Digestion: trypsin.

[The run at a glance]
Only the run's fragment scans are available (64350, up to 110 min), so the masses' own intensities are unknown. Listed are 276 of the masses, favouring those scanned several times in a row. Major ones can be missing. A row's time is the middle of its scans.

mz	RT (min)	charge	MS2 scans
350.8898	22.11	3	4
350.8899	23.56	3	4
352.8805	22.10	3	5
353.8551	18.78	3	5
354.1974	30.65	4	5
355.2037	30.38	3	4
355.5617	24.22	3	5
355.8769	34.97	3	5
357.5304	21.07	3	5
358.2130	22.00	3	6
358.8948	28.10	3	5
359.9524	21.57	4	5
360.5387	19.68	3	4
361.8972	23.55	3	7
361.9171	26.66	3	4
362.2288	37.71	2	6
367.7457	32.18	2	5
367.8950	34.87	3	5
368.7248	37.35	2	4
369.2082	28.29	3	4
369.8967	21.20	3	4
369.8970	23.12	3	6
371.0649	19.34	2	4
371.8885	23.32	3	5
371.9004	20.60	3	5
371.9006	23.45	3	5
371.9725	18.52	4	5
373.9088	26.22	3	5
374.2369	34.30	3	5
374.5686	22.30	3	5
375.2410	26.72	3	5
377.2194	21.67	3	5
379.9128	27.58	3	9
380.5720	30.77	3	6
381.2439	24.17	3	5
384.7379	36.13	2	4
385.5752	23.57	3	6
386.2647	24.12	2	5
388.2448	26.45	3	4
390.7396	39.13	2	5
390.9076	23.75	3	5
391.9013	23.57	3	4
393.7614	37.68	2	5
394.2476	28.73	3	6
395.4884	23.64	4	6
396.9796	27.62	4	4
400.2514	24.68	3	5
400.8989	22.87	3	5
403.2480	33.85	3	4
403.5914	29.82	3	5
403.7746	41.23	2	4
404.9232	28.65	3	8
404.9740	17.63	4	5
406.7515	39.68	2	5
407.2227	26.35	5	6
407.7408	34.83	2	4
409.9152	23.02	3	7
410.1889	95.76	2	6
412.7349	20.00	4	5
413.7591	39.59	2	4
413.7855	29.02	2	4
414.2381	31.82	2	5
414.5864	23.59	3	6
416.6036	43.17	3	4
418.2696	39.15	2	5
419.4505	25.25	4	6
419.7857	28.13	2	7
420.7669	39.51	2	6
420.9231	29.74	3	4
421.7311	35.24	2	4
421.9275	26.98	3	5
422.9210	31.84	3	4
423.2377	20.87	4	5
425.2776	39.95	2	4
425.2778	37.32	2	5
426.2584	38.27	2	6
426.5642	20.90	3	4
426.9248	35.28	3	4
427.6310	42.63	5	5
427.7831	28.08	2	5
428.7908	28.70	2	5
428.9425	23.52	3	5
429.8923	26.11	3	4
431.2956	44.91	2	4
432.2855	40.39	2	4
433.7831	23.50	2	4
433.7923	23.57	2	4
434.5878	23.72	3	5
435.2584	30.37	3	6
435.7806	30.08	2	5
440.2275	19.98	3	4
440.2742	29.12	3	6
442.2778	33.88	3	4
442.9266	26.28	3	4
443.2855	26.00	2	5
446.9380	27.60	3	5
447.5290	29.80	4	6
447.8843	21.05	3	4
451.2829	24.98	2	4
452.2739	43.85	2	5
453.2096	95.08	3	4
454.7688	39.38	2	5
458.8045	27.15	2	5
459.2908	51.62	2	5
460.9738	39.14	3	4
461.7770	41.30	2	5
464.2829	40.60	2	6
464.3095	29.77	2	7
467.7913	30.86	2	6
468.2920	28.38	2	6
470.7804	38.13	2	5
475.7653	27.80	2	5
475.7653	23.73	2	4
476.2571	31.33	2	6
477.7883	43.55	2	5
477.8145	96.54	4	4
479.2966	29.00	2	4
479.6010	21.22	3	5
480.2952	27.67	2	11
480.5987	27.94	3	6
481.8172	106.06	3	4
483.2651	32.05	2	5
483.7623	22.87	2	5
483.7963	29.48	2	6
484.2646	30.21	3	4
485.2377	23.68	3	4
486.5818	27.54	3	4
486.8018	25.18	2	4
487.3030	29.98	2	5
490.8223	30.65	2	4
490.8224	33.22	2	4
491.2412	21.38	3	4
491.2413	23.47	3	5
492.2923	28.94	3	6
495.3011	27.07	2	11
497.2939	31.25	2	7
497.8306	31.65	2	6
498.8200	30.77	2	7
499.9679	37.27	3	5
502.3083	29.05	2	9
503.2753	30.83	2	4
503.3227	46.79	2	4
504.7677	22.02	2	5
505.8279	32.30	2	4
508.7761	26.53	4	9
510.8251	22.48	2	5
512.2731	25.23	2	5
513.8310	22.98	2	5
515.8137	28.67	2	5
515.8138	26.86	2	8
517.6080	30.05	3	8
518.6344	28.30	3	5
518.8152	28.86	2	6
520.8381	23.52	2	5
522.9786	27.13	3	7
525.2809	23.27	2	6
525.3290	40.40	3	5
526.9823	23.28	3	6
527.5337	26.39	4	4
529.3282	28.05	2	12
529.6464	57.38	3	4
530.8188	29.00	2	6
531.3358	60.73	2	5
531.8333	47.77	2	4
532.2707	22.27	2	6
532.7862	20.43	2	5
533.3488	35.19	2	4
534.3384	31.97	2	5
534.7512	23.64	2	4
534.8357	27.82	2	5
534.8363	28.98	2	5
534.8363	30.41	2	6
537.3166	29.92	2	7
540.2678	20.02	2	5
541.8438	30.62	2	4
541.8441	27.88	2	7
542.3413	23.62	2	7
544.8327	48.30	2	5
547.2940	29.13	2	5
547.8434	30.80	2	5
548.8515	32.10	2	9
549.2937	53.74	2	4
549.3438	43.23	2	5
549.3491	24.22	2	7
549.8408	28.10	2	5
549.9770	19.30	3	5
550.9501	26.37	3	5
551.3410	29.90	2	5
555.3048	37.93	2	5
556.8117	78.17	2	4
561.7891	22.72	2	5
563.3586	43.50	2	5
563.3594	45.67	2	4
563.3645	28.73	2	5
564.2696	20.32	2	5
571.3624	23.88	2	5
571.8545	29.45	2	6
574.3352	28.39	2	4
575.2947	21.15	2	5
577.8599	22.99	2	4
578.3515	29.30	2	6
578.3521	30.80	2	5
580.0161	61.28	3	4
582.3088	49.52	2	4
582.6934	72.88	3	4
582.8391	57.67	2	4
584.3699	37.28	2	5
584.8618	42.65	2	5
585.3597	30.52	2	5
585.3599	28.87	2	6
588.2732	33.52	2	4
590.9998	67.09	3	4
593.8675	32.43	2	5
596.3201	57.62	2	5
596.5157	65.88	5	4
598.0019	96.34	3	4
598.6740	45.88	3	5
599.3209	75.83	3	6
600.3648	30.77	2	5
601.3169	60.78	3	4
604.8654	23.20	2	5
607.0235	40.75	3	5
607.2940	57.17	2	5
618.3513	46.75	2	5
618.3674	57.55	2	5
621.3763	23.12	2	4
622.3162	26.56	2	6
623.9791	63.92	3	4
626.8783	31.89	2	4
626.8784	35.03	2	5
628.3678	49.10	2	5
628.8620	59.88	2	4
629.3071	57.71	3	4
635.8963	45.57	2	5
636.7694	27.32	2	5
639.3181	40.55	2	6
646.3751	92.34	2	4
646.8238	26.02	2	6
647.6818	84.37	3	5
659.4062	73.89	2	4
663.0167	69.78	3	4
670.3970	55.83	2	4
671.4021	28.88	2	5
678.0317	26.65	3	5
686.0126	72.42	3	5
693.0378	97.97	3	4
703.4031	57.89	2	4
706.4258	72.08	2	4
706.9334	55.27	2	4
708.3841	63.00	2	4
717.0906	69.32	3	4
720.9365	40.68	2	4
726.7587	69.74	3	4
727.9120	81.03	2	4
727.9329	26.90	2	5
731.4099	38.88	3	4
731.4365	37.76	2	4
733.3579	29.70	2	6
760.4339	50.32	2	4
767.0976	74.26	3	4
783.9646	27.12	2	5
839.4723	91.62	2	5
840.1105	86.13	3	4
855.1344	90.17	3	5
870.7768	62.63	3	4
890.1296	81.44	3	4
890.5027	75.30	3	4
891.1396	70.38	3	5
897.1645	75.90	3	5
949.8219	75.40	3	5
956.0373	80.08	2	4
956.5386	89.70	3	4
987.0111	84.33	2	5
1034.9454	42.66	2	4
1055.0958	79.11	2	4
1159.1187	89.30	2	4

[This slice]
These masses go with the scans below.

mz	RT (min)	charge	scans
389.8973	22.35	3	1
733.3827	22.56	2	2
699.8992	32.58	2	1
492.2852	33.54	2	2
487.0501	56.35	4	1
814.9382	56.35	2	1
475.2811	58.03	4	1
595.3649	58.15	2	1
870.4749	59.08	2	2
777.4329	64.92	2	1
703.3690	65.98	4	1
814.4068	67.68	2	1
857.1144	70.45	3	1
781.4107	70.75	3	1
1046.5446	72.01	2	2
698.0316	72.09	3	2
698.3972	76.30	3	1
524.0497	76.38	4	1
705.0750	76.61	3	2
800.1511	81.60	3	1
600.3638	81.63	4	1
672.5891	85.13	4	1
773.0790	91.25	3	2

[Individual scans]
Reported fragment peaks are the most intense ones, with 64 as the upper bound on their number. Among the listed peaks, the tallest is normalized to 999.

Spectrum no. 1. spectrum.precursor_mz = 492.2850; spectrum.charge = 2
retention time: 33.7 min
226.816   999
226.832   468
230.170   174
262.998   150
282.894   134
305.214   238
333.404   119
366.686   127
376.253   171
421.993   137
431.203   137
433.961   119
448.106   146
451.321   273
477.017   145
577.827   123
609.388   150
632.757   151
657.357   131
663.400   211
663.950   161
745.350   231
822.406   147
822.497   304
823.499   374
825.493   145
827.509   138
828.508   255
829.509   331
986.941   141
Peaks accounted for: no assignments
Candidate sequences: unknown

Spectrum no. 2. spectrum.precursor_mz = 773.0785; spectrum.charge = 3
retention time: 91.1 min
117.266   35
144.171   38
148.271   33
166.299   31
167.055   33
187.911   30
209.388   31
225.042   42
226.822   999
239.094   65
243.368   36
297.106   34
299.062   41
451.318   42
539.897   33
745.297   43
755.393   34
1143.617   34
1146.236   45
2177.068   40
Peaks accounted for: no assignments
Candidate sequences: none found

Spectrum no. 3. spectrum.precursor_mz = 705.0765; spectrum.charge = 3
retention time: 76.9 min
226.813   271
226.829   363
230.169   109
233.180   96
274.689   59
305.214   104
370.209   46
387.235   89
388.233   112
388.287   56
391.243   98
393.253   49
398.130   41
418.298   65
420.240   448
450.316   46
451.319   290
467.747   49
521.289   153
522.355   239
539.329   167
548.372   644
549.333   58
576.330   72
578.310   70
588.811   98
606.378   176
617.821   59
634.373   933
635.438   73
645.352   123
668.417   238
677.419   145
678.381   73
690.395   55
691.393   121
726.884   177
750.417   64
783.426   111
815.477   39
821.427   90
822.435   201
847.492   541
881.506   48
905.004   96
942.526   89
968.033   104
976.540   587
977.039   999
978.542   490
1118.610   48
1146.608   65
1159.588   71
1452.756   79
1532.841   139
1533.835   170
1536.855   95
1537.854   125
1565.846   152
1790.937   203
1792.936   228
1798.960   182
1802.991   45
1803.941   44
Peaks accounted for: 274.689 [y2^2] | 305.214 [tag ion] | 420.240 [b1] | 451.319 [y1] | 467.747 [b6^2] | 548.372 [y2] | 576.330 [b3] | 588.811 [b8^2] | 645.352 [b9^2] | 668.417 [y8^2] | 726.884 [b10^2] | 783.426 [b11^2] | 847.492 [y12^2] | 1159.588 [b8-NH3] | 1452.756 [b10] | 1537.854 [a11] | 1565.846 [b11]
Candidate sequences:
* [+304.2071]-N[+0.9840]GVSDRLELYLPK[+304.2071] (prob. 99%)

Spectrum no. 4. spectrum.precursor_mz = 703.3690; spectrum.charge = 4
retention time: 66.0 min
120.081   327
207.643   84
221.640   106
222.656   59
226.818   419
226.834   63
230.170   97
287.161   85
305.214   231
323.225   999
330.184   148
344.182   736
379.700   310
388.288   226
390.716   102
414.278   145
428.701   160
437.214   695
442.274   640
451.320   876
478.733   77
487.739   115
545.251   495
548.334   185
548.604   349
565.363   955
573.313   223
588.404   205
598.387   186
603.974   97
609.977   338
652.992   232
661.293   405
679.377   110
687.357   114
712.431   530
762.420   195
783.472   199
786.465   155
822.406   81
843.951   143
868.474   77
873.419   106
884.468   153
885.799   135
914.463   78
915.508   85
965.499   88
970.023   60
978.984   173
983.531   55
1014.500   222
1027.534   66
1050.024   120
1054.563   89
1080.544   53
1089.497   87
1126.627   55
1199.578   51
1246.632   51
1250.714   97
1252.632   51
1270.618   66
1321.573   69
Peaks accounted for: no assignments
Candidate sequences: no confident match

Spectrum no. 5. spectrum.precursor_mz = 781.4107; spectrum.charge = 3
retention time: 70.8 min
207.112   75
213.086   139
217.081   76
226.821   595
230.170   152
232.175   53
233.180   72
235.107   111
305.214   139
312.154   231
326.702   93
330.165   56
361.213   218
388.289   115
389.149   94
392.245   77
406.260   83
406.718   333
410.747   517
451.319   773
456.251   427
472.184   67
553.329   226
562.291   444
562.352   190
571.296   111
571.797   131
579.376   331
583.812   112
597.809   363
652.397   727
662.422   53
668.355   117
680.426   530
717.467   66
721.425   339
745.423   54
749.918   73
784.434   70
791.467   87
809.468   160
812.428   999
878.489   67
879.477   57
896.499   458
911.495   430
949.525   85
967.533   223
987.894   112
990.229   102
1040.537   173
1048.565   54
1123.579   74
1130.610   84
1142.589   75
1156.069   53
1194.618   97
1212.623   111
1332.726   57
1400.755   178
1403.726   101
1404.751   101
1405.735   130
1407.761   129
Peaks accounted for: 207.112 [int(AY-CO)] | 217.081 [int(SE)] | 235.107 [int(AY)] | 305.214 [tag ion] | 312.154 [int(VET-H2O)] | 330.165 [int(VET)] | 389.149 [int(C[+57.0215]VE)] | 406.260 [b1] | 451.319 [y1] | 553.329 [b2] | 562.352 [y2-NH3] | 579.376 [y2] | 652.397 [b3] | 680.426 [y3] | 784.434 [a4] | 809.468 [y4] | 812.428 [b4] | 878.489 [y5-H2O] | 879.477 [y5-NH3] | 896.499 [y5] | 911.495 [b5] | 949.525 [y6-H2O] | 967.533 [y6] | 1040.537 [b6] | 1123.579 [b7-H2O] | 1194.618 [b8-H2O] | 1212.623 [b8]
Candidate sequences:
* [+304.2071]-TFVC[+57.0215]VETAYASETQK[+304.2071] (prob. 99%)

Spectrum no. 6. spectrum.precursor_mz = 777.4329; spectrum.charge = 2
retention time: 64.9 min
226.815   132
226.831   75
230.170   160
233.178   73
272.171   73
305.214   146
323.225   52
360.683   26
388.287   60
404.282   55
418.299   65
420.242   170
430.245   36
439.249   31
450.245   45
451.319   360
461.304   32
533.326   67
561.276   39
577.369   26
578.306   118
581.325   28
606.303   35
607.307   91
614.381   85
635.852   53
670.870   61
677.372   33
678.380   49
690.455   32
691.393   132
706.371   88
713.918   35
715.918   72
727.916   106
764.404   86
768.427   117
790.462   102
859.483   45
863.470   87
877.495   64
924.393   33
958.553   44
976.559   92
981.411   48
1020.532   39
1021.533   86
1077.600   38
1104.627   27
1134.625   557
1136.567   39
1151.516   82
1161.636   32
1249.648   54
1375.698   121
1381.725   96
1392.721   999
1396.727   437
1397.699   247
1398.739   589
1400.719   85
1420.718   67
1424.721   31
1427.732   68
Peaks accounted for: 305.214 [tag ion] | 420.242 [b1] | 450.245 [y4] | 561.276 [y5-NH3] | 578.306 [b3] | 677.372 [y6] | 691.393 [b4] | 764.404 [y7] | 768.427 [prec-H2O^2] | 790.462 [b5] | 859.483 [b6-H2O] | 863.470 [y8] | 877.495 [b6] | 958.553 [b7-H2O] | 976.559 [b7] | 1077.600 [y10] | 1104.627 [b8] | 1134.625 [y11] | 1161.636 [b9]
Candidate sequences:
* [+304.2071]-DGTIVSVQGFAR (prob. 99%)

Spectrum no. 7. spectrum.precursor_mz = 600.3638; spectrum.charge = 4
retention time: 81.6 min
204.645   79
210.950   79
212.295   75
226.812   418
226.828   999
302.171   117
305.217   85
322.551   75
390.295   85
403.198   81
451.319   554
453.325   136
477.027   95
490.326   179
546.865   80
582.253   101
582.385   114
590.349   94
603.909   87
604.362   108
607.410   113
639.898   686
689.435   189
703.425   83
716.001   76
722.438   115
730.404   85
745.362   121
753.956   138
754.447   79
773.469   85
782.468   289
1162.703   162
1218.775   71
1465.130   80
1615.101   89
Peaks accounted for: 305.217 [tag ion] | 451.319 [y1] | 490.326 [b3^2] | 546.865 [b4^2] | 582.385 [b5^2] | 607.410 [y3] | 639.898 [b6^2] | 689.435 [b7^2] | 722.438 [y4] | 753.956 [b8^2] | 773.469 [b9-H2O^2] | 782.468 [b9^2]
Candidate sequences:
* [+304.2071]-EK[+304.2071]LLADVEGLDGVK[+304.2071] (prob. 99%)

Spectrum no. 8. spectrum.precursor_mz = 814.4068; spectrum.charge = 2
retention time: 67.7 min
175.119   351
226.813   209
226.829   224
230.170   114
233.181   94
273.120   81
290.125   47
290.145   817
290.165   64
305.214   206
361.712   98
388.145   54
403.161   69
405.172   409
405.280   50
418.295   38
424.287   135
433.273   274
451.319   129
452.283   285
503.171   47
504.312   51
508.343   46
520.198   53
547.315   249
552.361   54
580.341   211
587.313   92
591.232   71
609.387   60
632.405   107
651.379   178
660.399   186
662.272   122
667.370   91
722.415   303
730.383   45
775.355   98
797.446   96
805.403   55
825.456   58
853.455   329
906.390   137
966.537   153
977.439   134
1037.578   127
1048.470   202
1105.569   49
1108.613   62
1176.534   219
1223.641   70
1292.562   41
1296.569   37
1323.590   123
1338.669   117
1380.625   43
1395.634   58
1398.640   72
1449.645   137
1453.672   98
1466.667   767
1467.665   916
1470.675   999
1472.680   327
Peaks accounted for: 175.119 [y1] | 273.120 [y2-NH3] | 290.145 [y2] | 305.214 [tag ion] | 388.145 [y3-NH3] | 405.172 [y3] | 424.287 [a1] | 452.283 [b1] | 503.171 [y4-NH3] | 520.198 [y4] | 580.341 [b2] | 591.232 [y5] | 651.379 [b3] | 662.272 [y6] | 722.415 [b4] | 775.355 [y7] | 805.403 [prec-H2O^2] | 825.456 [a5] | 853.455 [b5] | 906.390 [y8] | 966.537 [b6] | 977.439 [y9] | 1037.578 [b7] | 1048.470 [y10] | 1108.613 [b8] | 1176.534 [y11] | 1223.641 [b9] | 1338.669 [b10]
Candidate sequences:
* [+304.2071]-FQAAMLAADDDR (prob. 99%)

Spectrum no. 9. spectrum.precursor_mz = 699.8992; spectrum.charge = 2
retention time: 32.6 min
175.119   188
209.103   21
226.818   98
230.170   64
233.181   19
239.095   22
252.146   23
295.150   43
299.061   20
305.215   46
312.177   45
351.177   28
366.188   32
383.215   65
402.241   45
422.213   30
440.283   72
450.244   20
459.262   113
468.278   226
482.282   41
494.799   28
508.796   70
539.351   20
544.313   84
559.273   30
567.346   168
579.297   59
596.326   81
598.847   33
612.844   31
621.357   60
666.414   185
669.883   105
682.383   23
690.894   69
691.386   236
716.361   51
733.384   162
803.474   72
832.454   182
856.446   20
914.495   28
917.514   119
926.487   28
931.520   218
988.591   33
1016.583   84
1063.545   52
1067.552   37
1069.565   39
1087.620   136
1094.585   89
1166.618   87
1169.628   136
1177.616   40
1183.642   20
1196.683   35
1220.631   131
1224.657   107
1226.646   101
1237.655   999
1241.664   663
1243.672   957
Peaks accounted for: 175.119 [y1] | 209.103 [int(AH)] | 295.150 [y2-NH3] | 305.215 [tag ion] | 312.177 [y2] | 351.177 [int(VHN)] | 366.188 [y3-NH3] | 383.215 [y3] | 402.241 [b4^2] | 422.213 [int(HNVA)] | 440.283 [a1] | 450.244 [int(VVHN)] | 459.262 [b5^2] | 468.278 [b1] | 482.282 [y4] | 508.796 [b6^2] | 539.351 [a2] | 544.313 [b7^2] | 567.346 [b2] | 579.297 [y5-NH3] | 596.326 [y5] | 612.844 [b8^2] | 666.414 [b3] | 690.894 [prec-H2O^2] | 691.386 [prec-NH3^2] | 716.361 [y6-NH3] | 733.384 [y6] | 803.474 [b4] | 832.454 [y7] | 914.495 [y8-NH3] | 917.514 [b5] | 931.520 [y8] | 988.591 [a6] | 1016.583 [b6] | 1087.620 [b7]
Candidate sequences:
* [+304.2071]-YVVHNVAHR (prob. 99%)

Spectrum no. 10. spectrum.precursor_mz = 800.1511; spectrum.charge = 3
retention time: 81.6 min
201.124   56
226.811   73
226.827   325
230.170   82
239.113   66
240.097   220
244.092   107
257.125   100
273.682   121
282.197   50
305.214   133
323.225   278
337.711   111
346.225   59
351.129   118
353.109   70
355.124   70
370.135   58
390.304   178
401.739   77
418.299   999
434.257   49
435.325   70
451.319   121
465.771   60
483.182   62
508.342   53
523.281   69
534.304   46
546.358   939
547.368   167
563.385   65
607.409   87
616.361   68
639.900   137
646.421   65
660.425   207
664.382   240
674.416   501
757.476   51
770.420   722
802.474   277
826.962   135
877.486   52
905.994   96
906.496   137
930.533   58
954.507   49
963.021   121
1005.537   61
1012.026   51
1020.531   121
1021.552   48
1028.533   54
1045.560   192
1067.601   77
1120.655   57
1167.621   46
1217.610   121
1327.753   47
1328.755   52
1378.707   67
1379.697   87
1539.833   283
The same neutral mass as scan 7, in a different charge state and at about the same time. Shared peaks include that scan's b6^2, y1 and y3.
Peaks accounted for: 305.214 [tag ion] | 434.257 [b1] | 451.319 [y1] | 607.409 [y3] | 639.900 [b6^2] | 1120.655 [y8]
Candidate sequences:
* [+304.2071]-EK[+304.2071]LLADVEGLDGVK[+304.2071] (prob. 90%)

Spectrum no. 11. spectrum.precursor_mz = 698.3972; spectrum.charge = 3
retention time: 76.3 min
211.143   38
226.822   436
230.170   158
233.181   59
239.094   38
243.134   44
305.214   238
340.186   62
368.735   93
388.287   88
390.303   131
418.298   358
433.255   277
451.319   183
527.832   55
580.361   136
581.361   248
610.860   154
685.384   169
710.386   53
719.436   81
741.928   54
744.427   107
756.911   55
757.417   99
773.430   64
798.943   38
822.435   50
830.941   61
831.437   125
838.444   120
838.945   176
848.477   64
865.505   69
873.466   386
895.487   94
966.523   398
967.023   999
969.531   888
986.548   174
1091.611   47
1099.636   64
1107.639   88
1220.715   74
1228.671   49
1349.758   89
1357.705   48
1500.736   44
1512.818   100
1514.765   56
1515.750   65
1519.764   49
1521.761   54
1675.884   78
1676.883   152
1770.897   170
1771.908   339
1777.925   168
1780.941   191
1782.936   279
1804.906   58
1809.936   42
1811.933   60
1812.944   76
Peaks accounted for: 305.214 [tag ion] | 368.735 [y3^2] | 390.303 [a1] | 418.298 [b1] | 433.255 [y4^2] | 451.319 [y1] | 580.361 [y2] | 581.361 [b2] | 610.860 [y7^2] | 719.436 [y3-NH3] | 744.427 [b3] | 756.911 [y9^2] | 757.417 [b9^2] | 838.444 [y10^2] | 838.945 [y10^2 13C] | 848.477 [y4-NH3] | 865.505 [y4] | 873.466 [b4] | 986.548 [b5] | 1099.636 [b6] | 1107.639 [y6] | 1220.715 [y7] | 1228.671 [b7] | 1349.758 [y8] | 1512.818 [y9] | 1675.884 [y10] | 1676.883 [y10 13C]
Candidate sequences:
* [+304.2071]-LYYELLEEREK[+304.2071] (prob. 99%)

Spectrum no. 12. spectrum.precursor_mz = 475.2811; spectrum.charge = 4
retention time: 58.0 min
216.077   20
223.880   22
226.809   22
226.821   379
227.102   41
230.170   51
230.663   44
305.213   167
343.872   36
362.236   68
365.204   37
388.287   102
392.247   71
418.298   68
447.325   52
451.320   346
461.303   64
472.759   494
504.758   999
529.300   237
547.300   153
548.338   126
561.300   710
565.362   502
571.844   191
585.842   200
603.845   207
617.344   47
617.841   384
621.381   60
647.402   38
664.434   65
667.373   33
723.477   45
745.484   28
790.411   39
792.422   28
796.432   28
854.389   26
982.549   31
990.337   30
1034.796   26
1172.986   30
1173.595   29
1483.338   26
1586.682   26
Peaks accounted for: 305.213 [tag ion] | 418.298 [b1] | 447.325 [a2] | 451.320 [y1] | 504.758 [b6^2] | 548.338 [y2-NH3] | 561.300 [b7^2] | 565.362 [y2] | 617.841 [b8^2] | 647.402 [y3-NH3] | 664.434 [y3] | 667.373 [b9^2]
Candidate sequences:
* [+304.2071]-LGM[+15.9949]DRDIIVNK[+304.2071] (prob. 99%)

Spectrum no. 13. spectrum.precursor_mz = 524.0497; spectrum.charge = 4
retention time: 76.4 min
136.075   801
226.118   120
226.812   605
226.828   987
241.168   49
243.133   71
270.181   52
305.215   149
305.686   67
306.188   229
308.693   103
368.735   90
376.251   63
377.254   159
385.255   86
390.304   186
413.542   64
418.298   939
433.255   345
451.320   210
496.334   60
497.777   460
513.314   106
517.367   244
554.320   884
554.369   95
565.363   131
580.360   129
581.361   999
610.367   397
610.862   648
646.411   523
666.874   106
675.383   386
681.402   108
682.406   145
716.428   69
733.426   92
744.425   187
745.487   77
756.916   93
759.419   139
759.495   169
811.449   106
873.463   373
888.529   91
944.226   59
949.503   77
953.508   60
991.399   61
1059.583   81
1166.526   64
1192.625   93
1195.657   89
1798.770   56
The same neutral mass as scan 11, in a different charge state and at about the same time. Shared peaks include scan 11's b3, b4, y1, y2, y3^2, y4^2, y7^2 and y9^2.
Peaks accounted for: 136.075 [Imm-Y] | 243.133 [int(EL)] | 305.215 [tag ion] | 368.735 [y3^2] | 390.304 [a1] | 418.298 [b1] | 433.255 [y4^2] | 451.320 [y1] | 497.777 [y5^2] | 554.320 [y6^2] | 580.360 [y2] | 581.361 [b2] | 610.862 [y7^2] | 666.874 [y8-NH3^2] | 675.383 [y8^2] | 716.428 [a3] | 744.425 [b3] | 756.916 [y9^2] | 873.463 [b4]
Candidate sequences:
* [+304.2071]-LYYELLEEREK[+304.2071] (prob. 99%)
Probable co-eluting peptide: [+304.2071]-IVELEAPQLPR, 3+, precursor 523.65. Ions: 385.255 [y3] | 513.314 [y4] | 517.367 [b2] | 610.367 [y5] | 646.411 [b3] | 681.402 [y6] | 759.495 [b4]

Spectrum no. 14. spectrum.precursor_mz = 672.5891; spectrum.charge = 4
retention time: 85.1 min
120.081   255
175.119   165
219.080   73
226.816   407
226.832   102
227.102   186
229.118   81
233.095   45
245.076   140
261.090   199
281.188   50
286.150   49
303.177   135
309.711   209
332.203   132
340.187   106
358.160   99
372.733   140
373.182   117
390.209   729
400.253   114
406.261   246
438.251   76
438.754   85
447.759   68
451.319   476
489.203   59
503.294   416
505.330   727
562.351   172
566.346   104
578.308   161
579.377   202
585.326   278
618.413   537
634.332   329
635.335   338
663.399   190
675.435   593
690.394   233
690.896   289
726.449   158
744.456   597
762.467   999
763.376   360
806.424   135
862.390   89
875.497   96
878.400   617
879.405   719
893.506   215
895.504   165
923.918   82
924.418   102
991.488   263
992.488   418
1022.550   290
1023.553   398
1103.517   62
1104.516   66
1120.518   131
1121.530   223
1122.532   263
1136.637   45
Peaks accounted for: 175.119 [y1] | 358.160 [int(ELD)] | 373.182 [int(SQ[+0.9840]R)] | 406.261 [b1] | 489.203 [int(MELD)] | 505.330 [b2] | 618.413 [b3] | 675.435 [b4] | 744.456 [b5-H2O] | 762.467 [b5] | 875.497 [b6-H2O] | 893.506 [b6] | 1022.550 [b7] | 1023.553 [b7 13C]
Candidate sequences:
* [+304.2071]-TVLGSMELDEMLSQ[+0.9840]RDSINSR picked at isotope +1 (prob. 60%)
* [+304.2071]-TVLGSMELDEMLSQRDSIN[+0.9840]SR picked at isotope +1 (prob. 30%)

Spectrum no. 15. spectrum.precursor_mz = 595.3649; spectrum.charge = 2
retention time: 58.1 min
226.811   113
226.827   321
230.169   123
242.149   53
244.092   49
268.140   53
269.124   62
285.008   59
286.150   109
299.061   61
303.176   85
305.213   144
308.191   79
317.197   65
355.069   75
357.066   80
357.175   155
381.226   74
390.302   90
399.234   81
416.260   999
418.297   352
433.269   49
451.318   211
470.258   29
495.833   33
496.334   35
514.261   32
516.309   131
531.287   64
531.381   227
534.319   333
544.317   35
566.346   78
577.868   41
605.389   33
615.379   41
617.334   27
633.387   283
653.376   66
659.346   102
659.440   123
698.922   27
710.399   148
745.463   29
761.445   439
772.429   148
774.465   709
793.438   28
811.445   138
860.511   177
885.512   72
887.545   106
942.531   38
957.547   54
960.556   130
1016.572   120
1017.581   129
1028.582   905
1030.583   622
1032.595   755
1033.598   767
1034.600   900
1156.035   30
Peaks accounted for: 286.150 [y2-NH3] | 303.176 [y2] | 305.213 [tag ion] | 357.175 [int(IQD)] | 390.302 [a1] | 399.234 [y3-NH3] | 416.260 [y3] | 418.297 [b1] | 470.258 [int(IQDI)] | 514.261 [y4-NH3] | 531.287 [y4] | 531.381 [b2] | 659.346 [y5] | 659.440 [b3] | 772.429 [y6] | 774.465 [b4] | 887.545 [b5]
Candidate sequences:
* [+304.2071]-LIQDIQR (prob. 95%)
Probable co-eluting peptide: [+304.2071]-GATVQVITGSDK[+304.2071], 3+, precursor 595.35. Ions: 433.269 [b2] | 451.318 [y1] | 534.319 [b3] | 566.346 [y2] | 633.387 [b4] | 653.376 [y3] | 710.399 [y4] | 761.445 [b5] | 811.445 [y5] | 860.511 [b6]

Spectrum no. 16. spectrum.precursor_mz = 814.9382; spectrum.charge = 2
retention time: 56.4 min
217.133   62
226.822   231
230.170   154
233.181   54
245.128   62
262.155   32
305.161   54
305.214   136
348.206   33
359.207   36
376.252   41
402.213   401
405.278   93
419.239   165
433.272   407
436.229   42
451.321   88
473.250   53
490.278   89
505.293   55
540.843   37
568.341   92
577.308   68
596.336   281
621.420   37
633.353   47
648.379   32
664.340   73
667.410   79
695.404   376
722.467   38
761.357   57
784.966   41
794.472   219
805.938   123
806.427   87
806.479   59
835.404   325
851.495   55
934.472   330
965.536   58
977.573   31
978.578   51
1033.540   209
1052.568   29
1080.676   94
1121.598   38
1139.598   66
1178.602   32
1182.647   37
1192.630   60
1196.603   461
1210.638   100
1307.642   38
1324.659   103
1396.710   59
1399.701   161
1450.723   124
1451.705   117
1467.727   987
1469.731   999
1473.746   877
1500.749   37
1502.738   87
Peaks accounted for: 217.133 [int(PF-CO)] | 245.128 [int(PF)] | 305.161 [y2-NH3] | 305.214 [tag ion] | 402.213 [y3-NH3] | 405.278 [a1] | 419.239 [y3] | 433.272 [b1] | 473.250 [y4-NH3] | 490.278 [y4] | 568.341 [a2] | 577.308 [y5] | 596.336 [b2] | 664.340 [y6] | 667.410 [a3] | 695.404 [b3] | 761.357 [y7-NH3] | 794.472 [b4] | 805.938 [prec-H2O^2] | 806.427 [prec-NH3^2] | 835.404 [y8] | 851.495 [b5] | 934.472 [y9] | 965.536 [b6] | 1033.540 [y10] | 1052.568 [b7] | 1121.598 [b8-H2O] | 1139.598 [b8] | 1178.602 [y11-H2O] | 1182.647 [a9] | 1192.630 [b9-H2O] | 1196.603 [y11] | 1210.638 [b9]
Candidate sequences:
* [+304.2071]-QYVVGNSSAPFR (prob. 99%)

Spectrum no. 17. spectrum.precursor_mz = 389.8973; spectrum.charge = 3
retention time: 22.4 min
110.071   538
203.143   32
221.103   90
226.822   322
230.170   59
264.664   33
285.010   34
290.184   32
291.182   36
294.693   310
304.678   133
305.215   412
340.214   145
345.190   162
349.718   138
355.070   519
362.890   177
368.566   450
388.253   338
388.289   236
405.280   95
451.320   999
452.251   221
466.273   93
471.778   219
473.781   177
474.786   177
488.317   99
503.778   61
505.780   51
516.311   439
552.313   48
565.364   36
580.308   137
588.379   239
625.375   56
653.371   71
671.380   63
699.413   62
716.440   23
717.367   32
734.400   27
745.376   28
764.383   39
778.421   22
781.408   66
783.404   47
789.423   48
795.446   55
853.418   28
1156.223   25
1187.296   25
Peaks accounted for: no assignments
Candidate sequences: no peptide assigned

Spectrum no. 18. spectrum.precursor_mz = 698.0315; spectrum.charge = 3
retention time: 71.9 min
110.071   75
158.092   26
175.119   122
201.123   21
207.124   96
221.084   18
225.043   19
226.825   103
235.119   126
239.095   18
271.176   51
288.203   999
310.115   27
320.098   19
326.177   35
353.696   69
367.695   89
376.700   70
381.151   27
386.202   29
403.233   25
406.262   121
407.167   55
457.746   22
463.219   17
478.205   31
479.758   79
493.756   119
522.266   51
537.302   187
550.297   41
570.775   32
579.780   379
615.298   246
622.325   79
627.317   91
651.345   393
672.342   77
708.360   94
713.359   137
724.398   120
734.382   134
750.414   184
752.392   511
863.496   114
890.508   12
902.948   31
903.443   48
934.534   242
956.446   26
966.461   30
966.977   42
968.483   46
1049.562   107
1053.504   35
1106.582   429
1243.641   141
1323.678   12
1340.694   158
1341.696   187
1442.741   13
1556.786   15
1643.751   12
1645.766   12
Peaks accounted for: 110.071 [Imm-H] | 158.092 [y1-NH3] | 175.119 [y1] | 201.123 [int(TV)] | 207.124 [int(PH-CO)] | 235.119 [int(PH)] | 271.176 [y2-NH3] | 288.203 [y2] | 310.115 [int(HGD)] | 381.151 [int(HGDA)] | 386.202 [y3-NH3] | 403.233 [y3] | 406.262 [b1] | 407.167 [int(PHGD)] | 463.219 [int(TVFD)] | 478.205 [int(PHGDA)] | 493.756 [b6^2] | 522.266 [b7^2] | 537.302 [b2] | 550.297 [y4] | 570.775 [b8-H2O^2] | 579.780 [b8^2] | 615.298 [b9^2] | 622.325 [y11^2] | 651.345 [b3] | 713.359 [b11-H2O^2] | 724.398 [a4] | 734.382 [b4-H2O] | 750.414 [y6] | 752.392 [b4] | 863.496 [y7] | 902.948 [b14^2] | 903.443 [b14^2 13C] | 934.534 [y8] | 1049.562 [y9] | 1106.582 [y10] | 1243.641 [y11] | 1323.678 [y12-NH3] | 1340.694 [y12] | 1341.696 [y12 13C]
Candidate sequences:
* [+304.2071]-TMNTPHGDAITVFDLR (prob. 99%)

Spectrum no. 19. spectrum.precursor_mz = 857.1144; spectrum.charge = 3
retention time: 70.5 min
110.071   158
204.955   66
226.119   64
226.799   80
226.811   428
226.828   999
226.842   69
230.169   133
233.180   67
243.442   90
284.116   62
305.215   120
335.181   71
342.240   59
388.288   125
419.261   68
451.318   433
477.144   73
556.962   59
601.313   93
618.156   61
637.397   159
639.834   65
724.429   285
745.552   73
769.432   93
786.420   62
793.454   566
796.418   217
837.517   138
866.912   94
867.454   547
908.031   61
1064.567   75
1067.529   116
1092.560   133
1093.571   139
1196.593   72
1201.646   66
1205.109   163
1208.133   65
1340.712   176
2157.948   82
Peaks accounted for: 110.071 [Imm-H] | 305.215 [tag ion] | 419.261 [b1] | 451.318 [y1] | 637.397 [y2] | 724.429 [y3] | 796.418 [b4] | 837.517 [y4] | 866.912 [b12^2] | 867.454 [b5] | 1064.567 [a7] | 1067.529 [y15-NH3^2] | 1092.560 [b7] | 1093.571 [b7 13C] | 1340.712 [y8]
Candidate sequences:
* [+304.2071]-NETFAPQHPDQYLSWK[+304.2071] (prob. 99%)

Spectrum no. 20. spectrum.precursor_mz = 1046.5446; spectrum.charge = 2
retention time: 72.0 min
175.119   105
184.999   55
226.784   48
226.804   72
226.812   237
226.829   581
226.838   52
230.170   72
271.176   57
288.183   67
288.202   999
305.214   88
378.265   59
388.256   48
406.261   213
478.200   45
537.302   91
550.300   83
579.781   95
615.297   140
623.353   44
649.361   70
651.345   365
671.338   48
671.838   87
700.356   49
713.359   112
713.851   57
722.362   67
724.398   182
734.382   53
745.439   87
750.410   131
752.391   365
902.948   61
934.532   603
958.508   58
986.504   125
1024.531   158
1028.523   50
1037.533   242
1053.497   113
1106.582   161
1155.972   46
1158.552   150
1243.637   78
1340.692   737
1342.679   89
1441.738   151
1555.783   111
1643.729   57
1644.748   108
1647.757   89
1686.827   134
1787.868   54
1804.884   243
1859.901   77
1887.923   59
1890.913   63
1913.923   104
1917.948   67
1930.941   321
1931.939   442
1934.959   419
The same neutral mass as scan 18, at another charge and at about the same time. Shared peaks include scan 18's y1, y2, y4, y6, y8, y10, y11 and y12.
Peaks accounted for: 175.119 [y1] | 271.176 [y2-NH3] | 288.202 [y2] | 305.214 [tag ion] | 378.265 [a1] | 406.261 [b1] | 478.200 [int(PHGDA)] | 537.302 [b2] | 550.300 [y4] | 579.781 [b8^2] | 615.297 [b9^2] | 623.353 [a3] | 649.361 [y5] | 651.345 [b3] | 671.838 [b10^2] | 713.359 [b11-H2O^2] | 713.851 [b11-NH3^2] | 722.362 [b11^2] | 724.398 [a4] | 734.382 [b4-H2O] | 750.410 [y6] | 752.391 [b4] | 902.948 [b14^2] | 934.532 [y8] | 958.508 [a6] | 986.504 [b6] | 1037.533 [prec-H2O^2] | 1106.582 [y10] | 1158.552 [b8] | 1243.637 [y11] | 1340.692 [y12] | 1342.679 [b10] | 1441.738 [y13] | 1555.783 [y14] | 1686.827 [y15] | 1787.868 [b14-NH3] | 1804.884 [b14] | 1917.948 [b15]
Candidate sequences:
* [+304.2071]-TMNTPHGDAITVFDLR (prob. 99%)

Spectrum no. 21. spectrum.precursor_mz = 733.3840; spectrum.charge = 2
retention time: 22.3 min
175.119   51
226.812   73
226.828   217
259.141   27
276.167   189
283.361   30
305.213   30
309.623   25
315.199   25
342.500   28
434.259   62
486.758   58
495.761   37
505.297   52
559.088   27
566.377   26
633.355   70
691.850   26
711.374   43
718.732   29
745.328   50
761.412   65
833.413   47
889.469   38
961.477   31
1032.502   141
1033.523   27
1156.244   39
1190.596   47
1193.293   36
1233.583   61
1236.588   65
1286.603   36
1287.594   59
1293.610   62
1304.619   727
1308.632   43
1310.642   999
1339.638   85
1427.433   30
Peaks accounted for: 175.119 [y1] | 259.141 [y2-NH3] | 276.167 [y2] | 305.213 [tag ion] | 434.259 [b1] | 505.297 [b2] | 633.355 [b3] | 761.412 [b4] | 833.413 [y7] | 889.469 [b5] | 961.477 [y8] | 1032.502 [y9] | 1190.596 [b8]
Candidate sequences:
* [+304.2071]-Q[+0.9840]AQQQTAETR (prob. 99%)

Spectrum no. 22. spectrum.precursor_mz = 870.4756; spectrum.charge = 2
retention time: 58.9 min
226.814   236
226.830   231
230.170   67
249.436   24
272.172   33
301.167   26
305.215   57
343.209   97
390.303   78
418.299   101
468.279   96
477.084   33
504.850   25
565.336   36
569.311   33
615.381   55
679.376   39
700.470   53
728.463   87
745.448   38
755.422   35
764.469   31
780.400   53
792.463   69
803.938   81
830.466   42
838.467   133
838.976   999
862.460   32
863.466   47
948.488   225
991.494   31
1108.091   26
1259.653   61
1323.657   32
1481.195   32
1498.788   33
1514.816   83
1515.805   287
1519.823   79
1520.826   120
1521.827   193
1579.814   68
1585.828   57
Peaks accounted for: 272.172 [y2] | 305.215 [tag ion] | 343.209 [y3] | 390.303 [a1] | 418.299 [b1] | 565.336 [b2] | 569.311 [y5] | 615.381 [b3-CH4SO] | 679.376 [b3] | 728.463 [b4-CH4SO] | 764.469 [a4] | 780.400 [y7] | 792.463 [b4] | 948.488 [y9]
Candidate sequences:
* [+304.2071]-LM[+15.9949]NLPAPNPEAPR (prob. 99%)

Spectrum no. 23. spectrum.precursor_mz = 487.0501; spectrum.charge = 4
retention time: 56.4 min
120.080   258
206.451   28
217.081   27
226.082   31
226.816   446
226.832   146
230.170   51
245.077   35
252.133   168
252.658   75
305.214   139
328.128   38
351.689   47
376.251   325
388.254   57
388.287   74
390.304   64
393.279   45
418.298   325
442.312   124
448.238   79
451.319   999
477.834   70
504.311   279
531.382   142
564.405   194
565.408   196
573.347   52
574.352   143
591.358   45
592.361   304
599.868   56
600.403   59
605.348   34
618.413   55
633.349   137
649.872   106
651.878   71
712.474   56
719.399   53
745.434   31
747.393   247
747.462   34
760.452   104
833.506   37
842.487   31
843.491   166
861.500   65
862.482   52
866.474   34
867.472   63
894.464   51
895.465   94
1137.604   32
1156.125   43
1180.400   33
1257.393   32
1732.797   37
Peaks accounted for: 305.214 [tag ion] | 390.304 [a1] | 418.298 [b1] | 442.312 [y2^2] | 451.319 [y1] | 477.834 [y3^2] | 531.382 [b2] | 591.358 [y5-NH3^2] | 599.868 [y5^2] | 600.403 [b3-H2O] | 618.413 [b3] | 747.462 [b4] | 862.482 [b5]
Candidate sequences:
* [+304.2071]-ILSEDEAK[+304.2071]K[+304.2071] (prob. 99%)

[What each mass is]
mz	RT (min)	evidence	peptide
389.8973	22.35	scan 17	no label
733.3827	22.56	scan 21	[+304.2071]-Q[+0.9840]AQQQTAETR
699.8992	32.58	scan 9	[+304.2071]-YVVHNVAHR
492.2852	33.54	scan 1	no label
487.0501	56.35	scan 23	[+304.2071]-ILSEDEAK[+304.2071]K[+304.2071]
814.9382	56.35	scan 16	[+304.2071]-QYVVGNSSAPFR
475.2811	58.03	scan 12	[+304.2071]-LGM[+15.9949]DRDIIVNK[+304.2071]
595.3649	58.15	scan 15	[+304.2071]-LIQDIQR
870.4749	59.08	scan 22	[+304.2071]-LM[+15.9949]NLPAPNPEAPR
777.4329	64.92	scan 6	[+304.2071]-DGTIVSVQGFAR
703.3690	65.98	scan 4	no label
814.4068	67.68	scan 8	[+304.2071]-FQAAMLAADDDR
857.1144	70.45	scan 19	[+304.2071]-NETFAPQHPDQYLSWK[+304.2071]
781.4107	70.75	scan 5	[+304.2071]-TFVC[+57.0215]VETAYASETQK[+304.2071]
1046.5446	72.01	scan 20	[+304.2071]-TMNTPHGDAITVFDLR
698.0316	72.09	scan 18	[+304.2071]-TMNTPHGDAITVFDLR
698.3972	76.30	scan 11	[+304.2071]-LYYELLEEREK[+304.2071]
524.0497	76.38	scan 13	[+304.2071]-LYYELLEEREK[+304.2071]
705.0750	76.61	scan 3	[+304.2071]-N[+0.9840]GVSDRLELYLPK[+304.2071]
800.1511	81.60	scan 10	[+304.2071]-EK[+304.2071]LLADVEGLDGVK[+304.2071]
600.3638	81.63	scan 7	[+304.2071]-EK[+304.2071]LLADVEGLDGVK[+304.2071]
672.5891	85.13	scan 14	[+304.2071]-TVLGSMELDEMLSQ[+0.9840]RDSINSR picked at isotope +1 (uncertain)
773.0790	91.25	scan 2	no label